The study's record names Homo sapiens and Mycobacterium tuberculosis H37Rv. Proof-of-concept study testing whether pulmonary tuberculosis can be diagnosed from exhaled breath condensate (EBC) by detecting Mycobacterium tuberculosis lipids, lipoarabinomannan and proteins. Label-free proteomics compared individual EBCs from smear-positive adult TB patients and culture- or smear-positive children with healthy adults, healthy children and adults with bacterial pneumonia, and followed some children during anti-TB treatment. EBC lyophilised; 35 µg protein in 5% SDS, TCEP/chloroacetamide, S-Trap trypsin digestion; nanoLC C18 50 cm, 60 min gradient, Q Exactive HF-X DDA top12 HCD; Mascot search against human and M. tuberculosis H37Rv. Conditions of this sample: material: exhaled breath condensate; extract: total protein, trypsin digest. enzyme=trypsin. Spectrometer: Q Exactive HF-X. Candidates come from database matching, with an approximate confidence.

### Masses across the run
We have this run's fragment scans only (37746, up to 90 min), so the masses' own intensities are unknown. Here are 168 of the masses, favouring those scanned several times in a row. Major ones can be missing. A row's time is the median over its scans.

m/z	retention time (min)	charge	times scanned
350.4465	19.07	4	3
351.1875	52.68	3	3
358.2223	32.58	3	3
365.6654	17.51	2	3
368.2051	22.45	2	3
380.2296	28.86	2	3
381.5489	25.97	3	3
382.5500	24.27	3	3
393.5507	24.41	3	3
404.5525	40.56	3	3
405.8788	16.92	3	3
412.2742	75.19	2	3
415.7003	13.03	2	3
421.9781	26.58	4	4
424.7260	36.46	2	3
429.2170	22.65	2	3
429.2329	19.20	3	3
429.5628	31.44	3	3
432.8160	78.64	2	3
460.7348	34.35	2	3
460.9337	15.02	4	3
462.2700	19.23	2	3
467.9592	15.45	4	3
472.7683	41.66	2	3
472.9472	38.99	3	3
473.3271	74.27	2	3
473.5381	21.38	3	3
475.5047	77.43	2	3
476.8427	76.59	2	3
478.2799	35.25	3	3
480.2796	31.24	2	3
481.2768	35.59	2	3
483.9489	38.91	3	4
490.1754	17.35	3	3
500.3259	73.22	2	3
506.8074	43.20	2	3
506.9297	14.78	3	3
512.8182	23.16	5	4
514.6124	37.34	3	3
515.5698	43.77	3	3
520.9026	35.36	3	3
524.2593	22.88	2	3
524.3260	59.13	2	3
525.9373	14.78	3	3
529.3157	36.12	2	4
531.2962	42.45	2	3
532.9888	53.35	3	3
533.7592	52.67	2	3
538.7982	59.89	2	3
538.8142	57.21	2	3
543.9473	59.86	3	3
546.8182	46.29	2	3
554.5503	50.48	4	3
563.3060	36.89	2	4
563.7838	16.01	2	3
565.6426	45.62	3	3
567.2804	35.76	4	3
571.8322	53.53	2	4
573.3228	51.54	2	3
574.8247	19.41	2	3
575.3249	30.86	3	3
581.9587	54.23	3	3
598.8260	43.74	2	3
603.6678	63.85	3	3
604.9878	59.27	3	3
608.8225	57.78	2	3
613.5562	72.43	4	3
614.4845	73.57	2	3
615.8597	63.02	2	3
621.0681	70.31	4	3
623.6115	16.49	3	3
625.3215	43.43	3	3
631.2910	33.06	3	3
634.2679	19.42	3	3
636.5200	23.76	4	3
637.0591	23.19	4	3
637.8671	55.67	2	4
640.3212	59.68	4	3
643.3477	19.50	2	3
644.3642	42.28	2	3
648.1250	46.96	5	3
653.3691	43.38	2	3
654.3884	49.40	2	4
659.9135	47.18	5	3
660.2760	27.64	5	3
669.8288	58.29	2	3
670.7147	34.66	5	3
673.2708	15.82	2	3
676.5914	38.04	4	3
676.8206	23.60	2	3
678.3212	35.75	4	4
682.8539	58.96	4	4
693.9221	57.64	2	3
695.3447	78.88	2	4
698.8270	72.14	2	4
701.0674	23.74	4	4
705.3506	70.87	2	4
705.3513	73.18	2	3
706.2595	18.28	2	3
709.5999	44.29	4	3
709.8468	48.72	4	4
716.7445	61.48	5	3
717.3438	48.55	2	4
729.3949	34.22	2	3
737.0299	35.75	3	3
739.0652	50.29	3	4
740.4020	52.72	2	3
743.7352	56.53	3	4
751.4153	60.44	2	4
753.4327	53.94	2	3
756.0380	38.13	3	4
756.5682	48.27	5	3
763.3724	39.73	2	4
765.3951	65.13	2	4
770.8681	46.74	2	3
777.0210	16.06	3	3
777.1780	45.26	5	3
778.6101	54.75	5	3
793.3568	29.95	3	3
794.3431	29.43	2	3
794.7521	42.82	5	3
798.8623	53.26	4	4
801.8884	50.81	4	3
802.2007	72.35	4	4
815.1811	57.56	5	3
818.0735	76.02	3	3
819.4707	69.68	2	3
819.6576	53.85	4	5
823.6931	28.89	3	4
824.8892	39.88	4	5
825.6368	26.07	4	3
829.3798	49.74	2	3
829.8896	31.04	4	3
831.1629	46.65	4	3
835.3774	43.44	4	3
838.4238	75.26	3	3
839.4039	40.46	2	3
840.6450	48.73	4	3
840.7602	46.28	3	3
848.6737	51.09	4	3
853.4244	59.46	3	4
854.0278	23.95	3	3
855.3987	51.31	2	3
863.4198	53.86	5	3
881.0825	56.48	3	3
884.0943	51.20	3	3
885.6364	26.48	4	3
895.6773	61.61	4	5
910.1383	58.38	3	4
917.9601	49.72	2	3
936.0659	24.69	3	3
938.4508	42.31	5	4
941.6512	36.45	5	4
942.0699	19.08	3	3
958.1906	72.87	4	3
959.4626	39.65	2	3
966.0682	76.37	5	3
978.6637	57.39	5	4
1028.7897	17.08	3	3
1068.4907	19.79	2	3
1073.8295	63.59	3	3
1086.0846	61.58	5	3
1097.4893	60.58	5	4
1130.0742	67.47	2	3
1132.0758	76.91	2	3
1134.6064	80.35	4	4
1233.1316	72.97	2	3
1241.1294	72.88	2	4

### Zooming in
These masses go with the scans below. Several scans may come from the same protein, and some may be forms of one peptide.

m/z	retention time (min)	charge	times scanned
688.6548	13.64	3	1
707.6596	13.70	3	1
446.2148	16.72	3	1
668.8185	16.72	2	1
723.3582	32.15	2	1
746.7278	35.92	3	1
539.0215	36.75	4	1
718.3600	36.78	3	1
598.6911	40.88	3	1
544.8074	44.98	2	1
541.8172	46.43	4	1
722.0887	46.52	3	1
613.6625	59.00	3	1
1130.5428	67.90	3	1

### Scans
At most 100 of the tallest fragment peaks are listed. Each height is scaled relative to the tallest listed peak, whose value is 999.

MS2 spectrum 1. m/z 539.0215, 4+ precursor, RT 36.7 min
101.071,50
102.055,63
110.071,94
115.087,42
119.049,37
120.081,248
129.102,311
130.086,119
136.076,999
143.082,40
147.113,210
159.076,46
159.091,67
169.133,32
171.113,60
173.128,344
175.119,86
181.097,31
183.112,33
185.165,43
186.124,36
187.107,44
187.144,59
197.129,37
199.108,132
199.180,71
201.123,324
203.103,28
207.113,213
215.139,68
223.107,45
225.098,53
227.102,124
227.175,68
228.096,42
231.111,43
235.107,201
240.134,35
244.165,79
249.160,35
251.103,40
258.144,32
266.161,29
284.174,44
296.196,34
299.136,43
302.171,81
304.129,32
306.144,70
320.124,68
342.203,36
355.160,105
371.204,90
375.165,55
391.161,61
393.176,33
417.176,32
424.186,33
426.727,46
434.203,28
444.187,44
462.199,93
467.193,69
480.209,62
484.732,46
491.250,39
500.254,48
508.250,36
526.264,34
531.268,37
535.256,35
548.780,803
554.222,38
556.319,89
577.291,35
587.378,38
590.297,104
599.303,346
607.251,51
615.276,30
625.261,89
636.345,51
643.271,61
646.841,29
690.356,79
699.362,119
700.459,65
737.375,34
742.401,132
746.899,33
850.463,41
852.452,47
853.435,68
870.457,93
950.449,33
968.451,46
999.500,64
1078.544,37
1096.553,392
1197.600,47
Peaks accounted for: 101.071 is immonium Q, 102.055 is immonium E, 110.071 is immonium H, 115.087 is int. AA-CO, 129.102 is y1-H2O, 130.086 is y1-NH3, 136.076 is immonium Y, 143.082 is int. AA, 147.113 is y1, 159.076 is int. AS, 159.091 is immonium W, 171.113 is int. TP-CO, 173.128 is int. LS-CO, 181.097 is int. TP-H2O, 183.112 is int. LS-H2O, 187.144 is int. LT-CO, 197.129 is int. LT-H2O, 199.108 is int. TP, 201.123 is int. LS, 207.113 is a2, 215.139 is int. LT, 223.107 is int. SY-CO, 225.098 is int. SH, 227.102 is int. PE, 235.107 is b2, 251.103 is int. SY, 266.161 is y2-H2O, 284.174 is y2, 302.171 is int. SLT, 306.144 is b3, 355.160 is int. PEQ, 371.204 is y3, 375.165 is b4-H2O, 393.176 is b4, 426.727 is y6-H2O²⁺, 444.187 is int. EQW, 462.199 is b5-H2O, 480.209 is b5, 491.250 is y7-H2O²⁺, 500.254 is y7²⁺, 548.780 is y8²⁺, 556.319 is y4, 590.297 is y9-H2O²⁺, 599.303 is y9²⁺, 615.276 is a6, 625.261 is b6-H2O, 643.271 is b6, 646.841 is y10-H2O²⁺, 690.356 is y11-H2O²⁺, 699.362 is y11²⁺, 742.401 is y5, 746.899 is y12-H2O²⁺, 852.452 is y6-H2O, 853.435 is y6-NH3, 870.457 is y6, 999.500 is y7, 1078.544 is y8-H2O, 1096.553 is y8, 1197.600 is y9
Ranked matches:
1. YAASSYLSLTPEQWK(cam)SHK | strong, 90%
Source protein: Immunoglobulin lambda constant 3 (IGLC3, P0DOY3)

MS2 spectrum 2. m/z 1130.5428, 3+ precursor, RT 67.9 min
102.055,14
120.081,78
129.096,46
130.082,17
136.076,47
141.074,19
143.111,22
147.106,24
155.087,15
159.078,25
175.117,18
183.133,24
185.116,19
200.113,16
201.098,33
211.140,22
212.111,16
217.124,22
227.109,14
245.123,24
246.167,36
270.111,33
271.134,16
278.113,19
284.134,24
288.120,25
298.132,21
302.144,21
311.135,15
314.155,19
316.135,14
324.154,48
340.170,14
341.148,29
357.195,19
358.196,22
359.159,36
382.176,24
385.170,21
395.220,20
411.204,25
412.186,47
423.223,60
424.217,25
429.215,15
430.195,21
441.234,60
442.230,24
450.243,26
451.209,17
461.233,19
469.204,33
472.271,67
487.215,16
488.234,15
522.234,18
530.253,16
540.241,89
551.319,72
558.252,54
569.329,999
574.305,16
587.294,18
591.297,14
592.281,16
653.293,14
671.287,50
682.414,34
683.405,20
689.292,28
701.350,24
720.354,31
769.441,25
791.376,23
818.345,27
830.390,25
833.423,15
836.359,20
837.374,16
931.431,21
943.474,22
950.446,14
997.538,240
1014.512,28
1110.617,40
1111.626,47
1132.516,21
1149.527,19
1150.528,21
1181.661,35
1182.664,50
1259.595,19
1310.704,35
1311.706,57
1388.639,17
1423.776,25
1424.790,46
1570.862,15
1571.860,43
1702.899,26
Peaks accounted for: 102.055 is immonium E, 120.081 is immonium F, 136.076 is immonium Y, 175.117 is y1, 450.243 is y4, 701.350 is y6, 830.390 is y7, 943.474 is y8, 1014.512 is y9, 1259.595 is y11, 1388.639 is y12
Ranked matches:
1. FPLYNLGFGNNLNYNFLENMALENHGFAR | strong, 90%
Source protein: Inter-alpha-trypsin inhibitor heavy chain H3 (ITIH3, Q06033)
Another precursor seems to contribute: GTEAAGAMFLEAIPMSIPPEVK (2+, m/z 1130.07): 159.078 is b2, 288.120 is b3, 430.195 is b5, 487.215 is b6, 558.252 is b7, 569.329 is y5, 682.414 is y6, 689.292 is b8, 769.441 is y7, 836.359 is b9, 997.538 is y9, 1110.617 is y10, 1149.527 is b12, 1181.661 is y11, 1310.704 is y12, 1570.862 is y14

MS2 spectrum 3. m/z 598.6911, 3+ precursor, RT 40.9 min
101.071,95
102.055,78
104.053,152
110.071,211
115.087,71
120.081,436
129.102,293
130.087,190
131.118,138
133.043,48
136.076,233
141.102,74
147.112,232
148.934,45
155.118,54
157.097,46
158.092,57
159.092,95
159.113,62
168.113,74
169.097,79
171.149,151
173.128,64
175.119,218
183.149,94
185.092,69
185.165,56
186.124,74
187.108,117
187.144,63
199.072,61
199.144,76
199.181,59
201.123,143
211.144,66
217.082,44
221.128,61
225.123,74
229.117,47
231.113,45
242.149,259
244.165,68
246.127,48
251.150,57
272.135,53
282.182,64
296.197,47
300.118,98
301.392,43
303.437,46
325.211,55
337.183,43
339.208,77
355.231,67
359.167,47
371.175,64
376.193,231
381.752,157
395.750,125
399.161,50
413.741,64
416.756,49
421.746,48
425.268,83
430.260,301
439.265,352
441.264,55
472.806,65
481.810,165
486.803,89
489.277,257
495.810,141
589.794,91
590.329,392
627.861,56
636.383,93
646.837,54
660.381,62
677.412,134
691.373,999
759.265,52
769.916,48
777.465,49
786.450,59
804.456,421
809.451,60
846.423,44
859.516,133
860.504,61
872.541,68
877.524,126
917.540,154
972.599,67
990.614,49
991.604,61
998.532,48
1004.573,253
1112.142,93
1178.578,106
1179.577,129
Peaks accounted for: 101.071 is immonium Q, 110.071 is immonium H, 158.092 is y1-NH3, 173.128 is int. LS-CO, 175.119 is y1, 201.123 is int. LS, 225.123 is b2-NH3, 242.149 is b2, 251.150 is int. HL, 272.135 is y2-NH3, 337.183 is y6-H2O²⁺, 339.208 is b5²⁺, 355.231 is b3, 359.167 is y3-NH3, 376.193 is y3, 395.750 is b6²⁺, 430.260 is b7-H2O²⁺, 439.265 is b7²⁺, 486.803 is b8-H2O²⁺, 489.277 is y4, 495.810 is b8²⁺, 590.329 is y5, 627.861 is y11²⁺, 660.381 is b5-NH3, 677.412 is b5, 691.373 is y6, 786.450 is y7-H2O, 804.456 is y7, 859.516 is b7-H2O, 860.504 is b7-NH3, 877.524 is b7, 917.540 is y8, 972.599 is b8-H2O, 990.614 is b8, 1004.573 is y9
Ranked matches:
1. LQLK(cam)HLSLLTTLSNR | moderate, 70%
2. something else | very weak, 30%
Source protein: Vitamin D-binding protein (GC, P02774), if the peptide is right

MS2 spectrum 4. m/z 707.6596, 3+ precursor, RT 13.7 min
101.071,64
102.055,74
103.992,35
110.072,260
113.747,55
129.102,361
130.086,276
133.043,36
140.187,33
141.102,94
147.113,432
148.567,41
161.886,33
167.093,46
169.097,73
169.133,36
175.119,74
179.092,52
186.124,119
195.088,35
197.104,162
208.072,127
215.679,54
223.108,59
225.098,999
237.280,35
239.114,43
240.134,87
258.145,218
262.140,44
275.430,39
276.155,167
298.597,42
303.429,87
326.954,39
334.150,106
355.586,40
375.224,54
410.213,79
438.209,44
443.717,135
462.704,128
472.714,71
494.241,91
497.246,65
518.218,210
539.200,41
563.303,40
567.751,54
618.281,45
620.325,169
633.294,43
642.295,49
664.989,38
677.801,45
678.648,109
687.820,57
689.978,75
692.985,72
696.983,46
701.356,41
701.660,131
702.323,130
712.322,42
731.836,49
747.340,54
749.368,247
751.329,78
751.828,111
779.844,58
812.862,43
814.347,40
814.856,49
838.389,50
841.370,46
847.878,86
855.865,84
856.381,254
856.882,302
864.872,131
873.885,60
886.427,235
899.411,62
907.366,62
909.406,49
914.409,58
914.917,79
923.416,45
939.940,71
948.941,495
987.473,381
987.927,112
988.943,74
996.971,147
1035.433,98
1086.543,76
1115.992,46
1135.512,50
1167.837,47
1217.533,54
Peaks accounted for: 101.071 is immonium Q, 102.055 is immonium E, 110.072 is immonium H, 129.102 is y1-H2O, 130.086 is y1-NH3, 133.043 is immonium C(cam), 147.113 is y1, 197.104 is a2, 225.098 is b2, 239.114 is int. TH, 258.145 is y2-H2O, 276.155 is y2, 375.224 is y3, 410.213 is b3, 443.717 is y8²⁺, 494.241 is y9²⁺, 497.246 is b4, 518.218 is b8²⁺, 563.303 is y5, 567.751 is b9²⁺, 618.281 is b10²⁺, 620.325 is y6, 642.295 is b5-H2O, 677.801 is b11-H2O²⁺, 678.648 is y17³⁺, 687.820 is y12²⁺, 701.660 is precursor-H2O³⁺, 747.340 is b6, 749.368 is y7, 751.329 is b12²⁺, 751.828 is b12²⁺ isotope, 779.844 is b13²⁺, 812.862 is y14²⁺, 814.347 is b14-H2O²⁺, 814.856 is b14-H2O²⁺ isotope, 847.878 is y15-NH3²⁺, 856.381 is y15²⁺, 856.882 is y15²⁺ isotope, 864.872 is b15-H2O²⁺, 873.885 is b15²⁺, 886.427 is y8, 907.366 is b7, 914.409 is b16-H2O²⁺, 914.917 is b16-H2O²⁺ isotope, 923.416 is b16²⁺, 939.940 is y16-H2O²⁺, 948.941 is y16²⁺, 987.473 is y9, 987.927 is b17²⁺, 1035.433 is b8, 1086.543 is y10, 1217.533 is b10-H2O
Ranked matches:
1. SHK(cam)SYSC(cam)QVTHEGSTVEK | strong, 90%
Source protein: Immunoglobulin lambda constant 3 (IGLC3, P0DOY3)

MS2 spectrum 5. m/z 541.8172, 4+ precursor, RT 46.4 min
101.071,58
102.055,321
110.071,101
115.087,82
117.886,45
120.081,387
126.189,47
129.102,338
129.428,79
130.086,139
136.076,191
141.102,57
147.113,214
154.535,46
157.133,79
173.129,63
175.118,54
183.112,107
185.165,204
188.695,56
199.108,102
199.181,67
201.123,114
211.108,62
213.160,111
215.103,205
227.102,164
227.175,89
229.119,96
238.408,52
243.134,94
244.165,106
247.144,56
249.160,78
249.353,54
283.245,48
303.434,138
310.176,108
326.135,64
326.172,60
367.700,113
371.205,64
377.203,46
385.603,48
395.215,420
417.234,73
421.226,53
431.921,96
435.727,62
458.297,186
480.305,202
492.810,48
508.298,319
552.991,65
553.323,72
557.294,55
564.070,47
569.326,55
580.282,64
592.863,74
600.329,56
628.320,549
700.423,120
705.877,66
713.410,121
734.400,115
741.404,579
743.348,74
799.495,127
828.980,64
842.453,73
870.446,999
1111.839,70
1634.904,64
Peaks accounted for: 102.055 is immonium E, 110.071 is immonium H, 120.081 is immonium F, 129.102 is y1-H2O, 130.086 is y1-NH3, 147.113 is y1, 326.172 is int. PEV, 367.700 is b6²⁺, 377.203 is b3-H2O, 395.215 is b3, 417.234 is b7²⁺, 458.297 is y4, 480.305 is a4, 492.810 is y8²⁺, 508.298 is b4, 552.991 is y14³⁺, 553.323 is y14³⁺ isotope, 569.326 is y5-H2O, 592.863 is y10²⁺, 700.423 is y6, 734.400 is b6, 799.495 is y7, 828.980 is y14²⁺
Ranked matches:
1. RTHLPEVFLSK(cam)VLEPTLK | strong, 90%
Source protein: Vitamin D-binding protein (GC, P02774)

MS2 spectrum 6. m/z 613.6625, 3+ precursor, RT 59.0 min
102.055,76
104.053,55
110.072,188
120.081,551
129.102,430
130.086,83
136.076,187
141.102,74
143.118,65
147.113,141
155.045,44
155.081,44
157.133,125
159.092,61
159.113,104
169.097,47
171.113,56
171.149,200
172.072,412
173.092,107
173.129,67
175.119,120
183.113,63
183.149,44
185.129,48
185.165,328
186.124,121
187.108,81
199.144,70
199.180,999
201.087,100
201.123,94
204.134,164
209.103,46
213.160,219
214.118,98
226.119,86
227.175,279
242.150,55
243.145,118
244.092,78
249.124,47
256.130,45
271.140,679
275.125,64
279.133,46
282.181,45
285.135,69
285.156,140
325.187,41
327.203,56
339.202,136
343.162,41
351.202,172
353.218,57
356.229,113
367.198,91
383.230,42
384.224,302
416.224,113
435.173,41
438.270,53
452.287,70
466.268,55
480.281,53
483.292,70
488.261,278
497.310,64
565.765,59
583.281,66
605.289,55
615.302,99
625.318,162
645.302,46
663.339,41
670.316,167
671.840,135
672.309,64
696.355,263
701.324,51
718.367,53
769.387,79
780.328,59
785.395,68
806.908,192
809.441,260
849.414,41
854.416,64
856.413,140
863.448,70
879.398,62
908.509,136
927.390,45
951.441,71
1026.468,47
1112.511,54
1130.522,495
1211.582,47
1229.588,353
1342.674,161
Peaks accounted for: 110.072 is immonium H, 120.081 is immonium F, 129.102 is y1-H2O, 130.086 is y1-NH3, 143.118 is int. LG-CO, 147.113 is y1, 157.133 is int. LA-CO, 171.113 is int. LG, 172.072 is int. GN, 185.129 is int. LA, 185.165 is int. VL-CO, 186.124 is y2-H2O, 187.108 is y2-NH3, 199.180 is a2, 204.134 is y2, 209.103 is int. AH, 213.160 is int. VL, 214.118 is int. NV, 227.175 is b2, 271.140 is int. GNV, 275.125 is int. HH, 285.135 is int. HF, 285.156 is int. LGN, 327.203 is int. NVL, 351.202 is y3, 384.224 is int. LGNV, 435.173 is int. LVC(cys), 480.281 is b5-NH3, 488.261 is y4, 497.310 is b5, 565.765 is y9²⁺, 615.302 is y10²⁺, 625.318 is y5, 671.840 is y11²⁺, 696.355 is y6, 806.908 is y14²⁺, 809.441 is y7, 863.448 is y15²⁺, 908.509 is y8, 1130.522 is y9, 1229.588 is y10, 1342.674 is y11
Ranked matches:
1. LLGNVLVC(cys)VLAHHFGK | strong, 90%
Source protein: Hemoglobin subunit beta (HBB, P68871) (or a close relative)

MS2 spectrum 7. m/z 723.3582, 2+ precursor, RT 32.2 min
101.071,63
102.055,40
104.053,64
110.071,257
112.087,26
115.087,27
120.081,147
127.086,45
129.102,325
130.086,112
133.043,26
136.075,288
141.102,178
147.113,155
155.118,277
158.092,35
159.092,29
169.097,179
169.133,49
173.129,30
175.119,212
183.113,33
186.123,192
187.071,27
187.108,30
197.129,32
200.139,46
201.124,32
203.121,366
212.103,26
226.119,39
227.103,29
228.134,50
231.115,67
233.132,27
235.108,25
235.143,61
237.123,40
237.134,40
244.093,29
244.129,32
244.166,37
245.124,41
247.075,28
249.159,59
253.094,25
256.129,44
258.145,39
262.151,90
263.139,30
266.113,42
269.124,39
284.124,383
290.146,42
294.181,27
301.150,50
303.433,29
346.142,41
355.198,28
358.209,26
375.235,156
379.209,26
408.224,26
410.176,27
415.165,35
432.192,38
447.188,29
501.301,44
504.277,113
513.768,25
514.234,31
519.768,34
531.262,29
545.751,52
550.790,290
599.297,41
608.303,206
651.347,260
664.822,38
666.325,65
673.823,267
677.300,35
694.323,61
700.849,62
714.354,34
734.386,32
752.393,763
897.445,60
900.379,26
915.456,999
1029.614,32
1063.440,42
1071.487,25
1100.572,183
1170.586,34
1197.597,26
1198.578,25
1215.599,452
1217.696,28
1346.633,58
Peaks accounted for: 102.055 is immonium E, 104.053 is immonium M, 112.087 is immonium R-NH3, 120.081 is immonium F, 136.075 is immonium Y, 158.092 is y1-NH3, 173.129 is int. LS-CO, 175.119 is y1, 183.113 is int. LS-H2O, 201.124 is int. LS, 203.121 is a2, 231.115 is b2, 245.124 is y2-NH3, 247.075 is int. MD, 262.151 is y2, 301.150 is int. DK(cam), 346.142 is b3, 358.209 is y3-NH3, 375.235 is y3, 432.192 is int. MDK(cam), 504.277 is y4, 514.234 is b4-NH3, 531.262 is b4, 550.790 is y8²⁺, 599.297 is y9-H2O²⁺, 608.303 is y9²⁺, 651.347 is y5, 664.822 is y10-H2O²⁺, 666.325 is a5, 673.823 is y10²⁺, 677.300 is b5-NH3, 694.323 is b5, 714.354 is precursor-H2O²⁺, 734.386 is y6-H2O, 752.393 is y6, 897.445 is y7-H2O, 915.456 is y7, 1071.487 is b8, 1100.572 is y8, 1197.597 is y9-H2O, 1198.578 is y9-NH3, 1215.599 is y9, 1346.633 is y10
Ranked matches:
1. VMDK(cam)YTFELSR | strong, 90%
Source protein: Vitamin D-binding protein (GC, P02774)

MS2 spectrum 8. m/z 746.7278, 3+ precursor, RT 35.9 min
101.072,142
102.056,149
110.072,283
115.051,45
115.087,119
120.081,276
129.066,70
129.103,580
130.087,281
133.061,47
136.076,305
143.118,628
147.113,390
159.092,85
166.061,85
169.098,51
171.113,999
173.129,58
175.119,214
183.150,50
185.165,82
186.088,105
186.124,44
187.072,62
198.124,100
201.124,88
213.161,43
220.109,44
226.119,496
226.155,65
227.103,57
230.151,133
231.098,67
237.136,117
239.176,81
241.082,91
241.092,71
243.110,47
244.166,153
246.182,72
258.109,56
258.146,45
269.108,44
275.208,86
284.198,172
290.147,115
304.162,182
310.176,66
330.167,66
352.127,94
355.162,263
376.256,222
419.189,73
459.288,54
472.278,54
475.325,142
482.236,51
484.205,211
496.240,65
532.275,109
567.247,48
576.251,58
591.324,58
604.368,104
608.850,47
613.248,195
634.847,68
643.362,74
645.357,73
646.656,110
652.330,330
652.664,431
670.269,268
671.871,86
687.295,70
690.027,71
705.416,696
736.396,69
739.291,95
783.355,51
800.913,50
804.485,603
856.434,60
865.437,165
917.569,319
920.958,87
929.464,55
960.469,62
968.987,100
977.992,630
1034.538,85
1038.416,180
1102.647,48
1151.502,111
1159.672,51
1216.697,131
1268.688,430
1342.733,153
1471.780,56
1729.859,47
Peaks accounted for: 101.072 is immonium Q, 102.056 is immonium E, 115.051 is int. GG, 129.103 is y1-H2O, 130.087 is y1-NH3, 143.118 is a2, 147.113 is y1, 171.113 is b2, 173.129 is int. VT-CO, 185.165 is int. VL-CO, 186.088 is int. GQ, 187.072 is int. EG, 198.124 is int. PQ-CO, 201.124 is int. VT, 213.161 is int. VL, 226.119 is int. PQ, 230.151 is int. TK, 231.098 is int. TE, 241.092 is int. GS(-h2o)GG, 243.110 is int. GGQ, 258.109 is int. QE, 275.208 is y2, 284.198 is b3, 330.167 is int. VTE, 355.162 is int. PQE, 376.256 is y3, 459.288 is y8²⁺, 475.325 is y4, 484.205 is int. PQEE, 604.368 is y5, 608.850 is y12²⁺, 613.248 is int. PQEEE, 634.847 is y13-NH3²⁺, 643.362 is y13²⁺, 652.330 is y19³⁺, 652.664 is y19³⁺ isotope, 670.269 is int. PQEEEG, 671.871 is y14²⁺, 690.027 is y20³⁺, 705.416 is y6, 736.396 is y15²⁺, 800.913 is y16²⁺, 804.485 is y7, 856.434 is y17-H2O²⁺, 865.437 is y17²⁺, 917.569 is y8, 920.958 is y18-NH3²⁺, 929.464 is y18²⁺, 968.987 is y19-H2O²⁺, 977.992 is y19²⁺, 1034.538 is y20²⁺, 1102.647 is y10, 1159.672 is y11, 1216.697 is y12, 1268.688 is y13-NH3, 1342.733 is y14, 1471.780 is y15, 1729.859 is y17
Ranked matches:
1. AVLPQEEEGS(-h2o)GGGQLVTEVTKK | strong, 90%
Source protein: Protein AMBP (AMBP, P02760)

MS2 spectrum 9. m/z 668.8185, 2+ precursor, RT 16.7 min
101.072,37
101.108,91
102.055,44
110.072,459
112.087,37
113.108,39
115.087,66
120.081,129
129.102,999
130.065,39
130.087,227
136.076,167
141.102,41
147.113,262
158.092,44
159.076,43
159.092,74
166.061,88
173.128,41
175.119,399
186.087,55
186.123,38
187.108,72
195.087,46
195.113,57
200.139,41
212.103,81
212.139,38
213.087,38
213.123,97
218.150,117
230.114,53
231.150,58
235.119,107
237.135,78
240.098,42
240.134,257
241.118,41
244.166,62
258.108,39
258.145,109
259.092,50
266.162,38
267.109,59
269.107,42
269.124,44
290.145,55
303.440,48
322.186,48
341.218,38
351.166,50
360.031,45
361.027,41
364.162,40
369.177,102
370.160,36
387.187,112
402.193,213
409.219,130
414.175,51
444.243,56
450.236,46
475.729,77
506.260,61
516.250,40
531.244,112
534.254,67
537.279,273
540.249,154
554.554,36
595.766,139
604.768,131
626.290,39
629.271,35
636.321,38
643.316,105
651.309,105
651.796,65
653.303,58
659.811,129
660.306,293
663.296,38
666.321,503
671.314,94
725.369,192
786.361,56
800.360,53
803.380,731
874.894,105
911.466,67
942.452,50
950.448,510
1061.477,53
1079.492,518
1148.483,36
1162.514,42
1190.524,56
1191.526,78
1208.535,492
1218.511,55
Peaks accounted for: 101.072 is immonium Q, 101.108 is a1, 102.055 is immonium E, 110.072 is immonium H, 112.087 is immonium R-NH3, 120.081 is immonium F, 158.092 is y1-NH3, 175.119 is y1, 230.114 is int. EQ-CO, 240.098 is int. EQ-H2O, 240.134 is b2-H2O, 241.118 is b2-NH3, 258.108 is int. EQ, 258.145 is b2, 259.092 is int. EE, 267.109 is int. HE, 322.186 is y2, 369.177 is b3-H2O, 370.160 is b3-NH3, 387.187 is b3, 402.193 is y6²⁺, 409.219 is y3, 414.175 is int. EFH, 475.729 is y7²⁺, 506.260 is a4, 516.250 is b4-H2O, 531.244 is y8-H2O²⁺, 534.254 is b4, 537.279 is y4, 540.249 is y8²⁺, 595.766 is y9-H2O²⁺, 604.768 is y9²⁺, 643.316 is a5, 653.303 is b5-H2O, 659.811 is precursor-H2O²⁺, 660.306 is precursor-NH3²⁺, 666.321 is y5, 671.314 is b5, 800.360 is b6, 803.380 is y6, 950.448 is y7, 1061.477 is y8-H2O, 1079.492 is y8, 1162.514 is b9, 1190.524 is y9-H2O, 1191.526 is y9-H2O isotope, 1208.535 is y9
Ranked matches:
1. KEEFHEQSFR | very strong, 99%
Source protein: Factor VII-activating protease (HABP2, Q14520)

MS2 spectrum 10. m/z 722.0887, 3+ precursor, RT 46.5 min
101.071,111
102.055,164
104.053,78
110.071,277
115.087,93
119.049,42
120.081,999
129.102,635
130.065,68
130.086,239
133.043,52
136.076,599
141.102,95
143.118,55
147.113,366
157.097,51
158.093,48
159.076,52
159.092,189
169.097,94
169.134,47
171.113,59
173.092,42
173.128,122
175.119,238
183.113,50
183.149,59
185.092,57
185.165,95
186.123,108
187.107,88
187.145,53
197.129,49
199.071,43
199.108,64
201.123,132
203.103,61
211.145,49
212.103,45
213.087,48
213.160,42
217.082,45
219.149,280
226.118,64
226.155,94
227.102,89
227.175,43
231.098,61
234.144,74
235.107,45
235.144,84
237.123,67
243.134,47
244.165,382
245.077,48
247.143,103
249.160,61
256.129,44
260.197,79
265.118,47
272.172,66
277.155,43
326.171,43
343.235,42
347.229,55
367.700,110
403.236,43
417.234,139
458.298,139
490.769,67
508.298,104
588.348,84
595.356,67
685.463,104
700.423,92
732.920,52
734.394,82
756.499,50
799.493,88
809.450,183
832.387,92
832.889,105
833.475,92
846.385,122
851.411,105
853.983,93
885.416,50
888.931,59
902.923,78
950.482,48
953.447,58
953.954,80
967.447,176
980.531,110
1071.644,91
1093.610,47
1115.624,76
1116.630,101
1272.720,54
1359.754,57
Same neutral mass as scan 5, at another charge and at about the same time. Shared peaks include scan 5's b4, b6, b6²⁺, b7²⁺, y1, y4, y6 and y7.
Peaks accounted for: 102.055 is immonium E, 110.071 is immonium H, 120.081 is immonium F, 129.102 is y1-H2O, 130.086 is y1-NH3, 147.113 is y1, 260.197 is y2, 326.171 is int. PEV, 343.235 is y3-H2O, 367.700 is b6²⁺, 417.234 is b7²⁺, 458.298 is y4, 490.769 is b8²⁺, 508.298 is b4, 700.423 is y6, 732.920 is b12²⁺, 734.394 is b6, 799.493 is y7, 853.983 is b14²⁺, 980.531 is b8, 1071.644 is y9, 1093.610 is b9
Ranked matches:
1. RTHLPEVFLSK(cam)VLEPTLK | moderate, 75%
2. something else | very weak, 25%
Source protein: Vitamin D-binding protein (GC, P02774), if the peptide is right

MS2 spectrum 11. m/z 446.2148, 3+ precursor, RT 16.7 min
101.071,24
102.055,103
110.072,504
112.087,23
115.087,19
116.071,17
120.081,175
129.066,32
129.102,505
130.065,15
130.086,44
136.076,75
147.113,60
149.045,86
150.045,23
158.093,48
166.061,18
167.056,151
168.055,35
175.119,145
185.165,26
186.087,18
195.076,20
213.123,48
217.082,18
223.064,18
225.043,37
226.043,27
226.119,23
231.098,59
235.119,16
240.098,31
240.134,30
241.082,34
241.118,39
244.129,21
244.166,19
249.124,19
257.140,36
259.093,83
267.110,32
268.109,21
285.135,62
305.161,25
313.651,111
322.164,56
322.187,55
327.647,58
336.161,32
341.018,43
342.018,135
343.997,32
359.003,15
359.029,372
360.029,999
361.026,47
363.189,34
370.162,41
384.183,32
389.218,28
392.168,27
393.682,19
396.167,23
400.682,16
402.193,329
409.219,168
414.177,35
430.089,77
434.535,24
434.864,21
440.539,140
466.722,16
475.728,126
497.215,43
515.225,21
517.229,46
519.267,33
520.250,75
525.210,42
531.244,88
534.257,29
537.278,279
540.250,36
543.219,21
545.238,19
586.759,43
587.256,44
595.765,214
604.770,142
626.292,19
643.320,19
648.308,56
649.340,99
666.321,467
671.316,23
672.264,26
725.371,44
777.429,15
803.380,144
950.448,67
The same neutral mass as scan 9, in a different charge state and at about the same time. Shared peaks include scan 9's y4, y5, y6, y6²⁺, y7, y7²⁺, y8²⁺ and y9²⁺.
Peaks accounted for: 101.071 is immonium Q, 102.055 is immonium E, 110.072 is immonium H, 112.087 is immonium R-NH3, 120.081 is immonium F, 158.093 is y1-NH3, 175.119 is y1, 231.098 is int. EE-CO, 240.134 is b2-H2O, 241.082 is int. EE-H2O, 241.118 is b2-NH3, 257.140 is int. FH-CO, 259.093 is int. EE, 267.110 is int. HE, 285.135 is int. FH, 305.161 is y2-NH3, 322.187 is y2, 327.647 is b5-NH3²⁺, 336.161 is b5²⁺, 370.162 is b3-NH3, 392.168 is b6-NH3²⁺, 393.682 is y6-NH3²⁺, 396.167 is int. EFH-H2O, 400.682 is b6²⁺, 402.193 is y6²⁺, 409.219 is y3, 414.177 is int. EFH, 440.539 is precursor-NH3³⁺, 466.722 is y7-H2O²⁺, 475.728 is y7²⁺, 517.229 is b4-NH3, 519.267 is y4-H2O, 520.250 is y4-NH3, 531.244 is y8-H2O²⁺, 534.257 is b4, 537.278 is y4, 540.250 is y8²⁺, 543.219 is int. EEFH, 595.765 is y9-H2O²⁺, 604.770 is y9²⁺, 643.320 is a5, 648.308 is y5-H2O, 666.321 is y5, 671.316 is b5, 803.380 is y6, 950.448 is y7
Ranked matches:
1. KEEFHEQSFR | very strong, 99%
Source protein: Factor VII-activating protease (HABP2, Q14520)

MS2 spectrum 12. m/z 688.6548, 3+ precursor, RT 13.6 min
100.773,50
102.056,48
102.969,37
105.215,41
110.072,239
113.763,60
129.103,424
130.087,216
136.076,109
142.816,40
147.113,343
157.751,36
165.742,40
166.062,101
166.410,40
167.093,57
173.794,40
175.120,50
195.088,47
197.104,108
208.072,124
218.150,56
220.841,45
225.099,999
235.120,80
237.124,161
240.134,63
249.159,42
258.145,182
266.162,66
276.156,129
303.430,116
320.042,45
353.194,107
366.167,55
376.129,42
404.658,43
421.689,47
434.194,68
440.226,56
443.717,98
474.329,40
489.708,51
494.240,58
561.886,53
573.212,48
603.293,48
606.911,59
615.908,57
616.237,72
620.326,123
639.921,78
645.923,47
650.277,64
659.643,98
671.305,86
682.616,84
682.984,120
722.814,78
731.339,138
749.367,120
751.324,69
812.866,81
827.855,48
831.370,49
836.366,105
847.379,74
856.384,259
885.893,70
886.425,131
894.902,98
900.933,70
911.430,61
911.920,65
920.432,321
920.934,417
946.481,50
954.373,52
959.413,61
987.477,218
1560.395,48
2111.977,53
Compared with scan 4, the neutral mass is about 57.01 Da lighter. Recurring here: that scan's y6, y7, y8, y8²⁺, y9, y9²⁺, y14²⁺ and y15²⁺. Moved by the same mass, divided by the ion's charge: scan 4's b3 to 353.194, b4 to 440.226, b8²⁺ to 489.708, b12²⁺ to 722.814, b13²⁺ to 751.324.
Peaks accounted for: 102.056 is immonium E, 110.072 is immonium H, 129.103 is y1-H2O, 130.087 is y1-NH3, 136.076 is immonium Y, 147.113 is y1, 197.104 is a2, 225.099 is b2, 258.145 is y2-H2O, 266.162 is int. HK, 276.156 is y2, 353.194 is b3, 376.129 is int. SC(cam)Q, 440.226 is b4, 443.717 is y8²⁺, 489.708 is b8²⁺, 494.240 is y9²⁺, 603.293 is b5, 620.326 is y6, 659.643 is y17³⁺, 682.984 is precursor-NH3³⁺, 722.814 is b12²⁺, 731.339 is y13²⁺, 749.367 is y7, 751.324 is b13²⁺, 812.866 is y14²⁺, 836.366 is b15-H2O²⁺, 847.379 is y15-H2O²⁺, 856.384 is y15²⁺, 885.893 is b16-H2O²⁺, 886.425 is y8, 894.902 is b16²⁺, 911.430 is y16-H2O²⁺, 911.920 is y16-NH3²⁺, 920.432 is y16²⁺, 920.934 is y16²⁺ isotope, 959.413 is b17²⁺, 987.477 is y9
Ranked matches:
1. SHKSYSC(cam)QVTHEGSTVEK | very strong, 99%
Source protein: Immunoglobulin lambda constant 3 (IGLC3, P0DOY3)

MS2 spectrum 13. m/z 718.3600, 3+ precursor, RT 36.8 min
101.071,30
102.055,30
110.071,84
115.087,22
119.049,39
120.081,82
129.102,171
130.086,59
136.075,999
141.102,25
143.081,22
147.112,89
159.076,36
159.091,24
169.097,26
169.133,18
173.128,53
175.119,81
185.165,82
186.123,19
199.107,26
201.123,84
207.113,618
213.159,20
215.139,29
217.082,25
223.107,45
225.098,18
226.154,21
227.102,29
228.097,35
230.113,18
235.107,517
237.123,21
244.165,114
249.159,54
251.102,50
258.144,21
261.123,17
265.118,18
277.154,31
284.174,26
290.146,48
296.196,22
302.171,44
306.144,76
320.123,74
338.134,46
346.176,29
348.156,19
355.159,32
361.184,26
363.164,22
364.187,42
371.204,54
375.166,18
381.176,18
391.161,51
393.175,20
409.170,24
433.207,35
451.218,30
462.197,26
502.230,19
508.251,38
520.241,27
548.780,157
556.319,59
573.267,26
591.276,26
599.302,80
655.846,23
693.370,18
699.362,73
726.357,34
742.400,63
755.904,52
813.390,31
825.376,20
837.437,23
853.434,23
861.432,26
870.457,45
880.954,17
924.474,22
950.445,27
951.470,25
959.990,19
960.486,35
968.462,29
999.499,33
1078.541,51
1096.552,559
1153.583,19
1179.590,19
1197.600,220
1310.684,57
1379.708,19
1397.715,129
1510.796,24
Same neutral mass as scan 1, at another charge and at about the same time. The peaks in common include scan 1's y5, y6, y7, y8, y8²⁺, y9, y9²⁺ and y11²⁺.
Peaks accounted for: 101.071 is immonium Q, 102.055 is immonium E, 110.071 is immonium H, 115.087 is int. AA-CO, 129.102 is y1-H2O, 130.086 is y1-NH3, 136.075 is immonium Y, 143.081 is int. AA, 147.112 is y1, 159.076 is int. AS, 159.091 is immonium W, 173.128 is int. LS-CO, 199.107 is int. TP, 201.123 is int. LS, 207.113 is a2, 215.139 is int. LT, 223.107 is int. SY-CO, 225.098 is int. SH, 227.102 is int. PE, 230.113 is int. AAS, 235.107 is b2, 249.159 is int. YL-CO, 251.102 is int. SY, 277.154 is int. YL, 284.174 is y2, 302.171 is int. SLT, 306.144 is b3, 320.123 is int. SSY-H2O, 338.134 is int. SSY, 346.176 is int. SYL-H2O, 355.159 is int. PEQ, 364.187 is int. SYL, 371.204 is y3, 375.166 is b4-H2O, 393.175 is b4, 409.170 is int. ASSY, 451.218 is int. SSYL, 462.197 is b5-H2O, 548.780 is y8²⁺, 556.319 is y4, 599.302 is y9²⁺, 655.846 is y10²⁺, 699.362 is y11²⁺, 726.357 is int. PEQWK(cam), 742.400 is y5, 755.904 is y12²⁺, 813.390 is int. PEQWK(cam)S, 825.376 is b8-H2O, 837.437 is y13²⁺, 853.434 is y6-NH3, 870.457 is y6, 880.954 is y14²⁺, 924.474 is y15²⁺, 951.470 is y16-NH3²⁺, 959.990 is y16²⁺, 960.486 is y16²⁺ isotope, 999.499 is y7, 1078.541 is y8-H2O, 1096.552 is y8, 1179.590 is y9-H2O, 1197.600 is y9, 1310.684 is y10, 1379.708 is y11-H2O, 1397.715 is y11, 1510.796 is y12
Ranked matches:
1. YAASSYLSLTPEQWK(cam)SHK | strong, 90%
Source protein: Immunoglobulin lambda constant 3 (IGLC3, P0DOY3)

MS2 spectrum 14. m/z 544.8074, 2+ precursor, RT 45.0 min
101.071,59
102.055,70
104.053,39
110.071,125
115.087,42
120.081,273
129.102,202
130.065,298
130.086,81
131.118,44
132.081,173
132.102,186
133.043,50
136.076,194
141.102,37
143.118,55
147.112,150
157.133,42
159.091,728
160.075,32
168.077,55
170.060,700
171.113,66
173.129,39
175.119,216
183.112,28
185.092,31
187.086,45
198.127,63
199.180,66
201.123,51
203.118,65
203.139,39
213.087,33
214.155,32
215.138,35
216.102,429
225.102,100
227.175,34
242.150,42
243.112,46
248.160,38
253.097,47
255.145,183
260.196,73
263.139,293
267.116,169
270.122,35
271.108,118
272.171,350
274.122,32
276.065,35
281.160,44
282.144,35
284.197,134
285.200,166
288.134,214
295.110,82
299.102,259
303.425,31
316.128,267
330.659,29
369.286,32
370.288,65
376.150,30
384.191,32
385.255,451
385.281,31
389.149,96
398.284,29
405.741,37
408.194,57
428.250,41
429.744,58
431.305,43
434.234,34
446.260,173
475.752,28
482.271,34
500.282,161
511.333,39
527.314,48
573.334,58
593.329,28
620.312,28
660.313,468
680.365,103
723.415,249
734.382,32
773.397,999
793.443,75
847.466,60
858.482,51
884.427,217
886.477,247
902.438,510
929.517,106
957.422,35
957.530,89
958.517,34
Peaks accounted for: 101.071 is a2, 132.102 is y1, 136.076 is immonium Y, 203.139 is y2, 214.155 is a3, 242.150 is b3, 500.282 is y9-H2O²⁺, 511.333 is b5, 723.415 is b7, 734.382 is y6, 847.466 is y7, 858.482 is a8, 886.477 is b8
Ranked matches:
1. AGLLRPDYAL | moderate, 70%
2. something else | very weak, 30%
Source protein: N-acetylmuramoyl-L-alanine amidase (PGLYRP2, Q96PD5), if the peptide is right

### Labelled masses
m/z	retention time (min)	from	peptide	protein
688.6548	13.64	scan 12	SHKSYSC(cam)QVTHEGSTVEK	IGLC3
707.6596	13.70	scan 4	SHK(cam)SYSC(cam)QVTHEGSTVEK	IGLC3
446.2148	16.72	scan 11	KEEFHEQSFR	HABP2
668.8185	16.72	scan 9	KEEFHEQSFR	HABP2
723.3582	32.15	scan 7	VMDK(cam)YTFELSR	GC
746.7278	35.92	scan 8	AVLPQEEEGS(-h2o)GGGQLVTEVTKK	AMBP
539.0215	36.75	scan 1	YAASSYLSLTPEQWK(cam)SHK	IGLC3
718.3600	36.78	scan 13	YAASSYLSLTPEQWK(cam)SHK	IGLC3
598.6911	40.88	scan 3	LQLK(cam)HLSLLTTLSNR (uncertain)	GC, if the peptide is right
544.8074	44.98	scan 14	AGLLRPDYAL (uncertain)	PGLYRP2, if the peptide is right
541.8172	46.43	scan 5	RTHLPEVFLSK(cam)VLEPTLK	GC
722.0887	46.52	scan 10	RTHLPEVFLSK(cam)VLEPTLK (uncertain)	GC, if the peptide is right
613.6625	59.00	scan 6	LLGNVLVC(cys)VLAHHFGK	HBB (or a close relative)
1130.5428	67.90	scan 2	FPLYNLGFGNNLNYNFLENMALENHGFAR	ITIH3

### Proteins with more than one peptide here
- Scans 1, 4, 12 and 13: 2 peptides of Immunoglobulin lambda constant 3 (IGLC3, P0DOY3). These scans cover residues 66-98 of its 106 residues.
- Scans 5 and 7: 2 peptides of Vitamin D-binding protein (GC, P02774). These scans cover residues 342-370 of its 474 residues. Scans 3 and 10 may belong here too.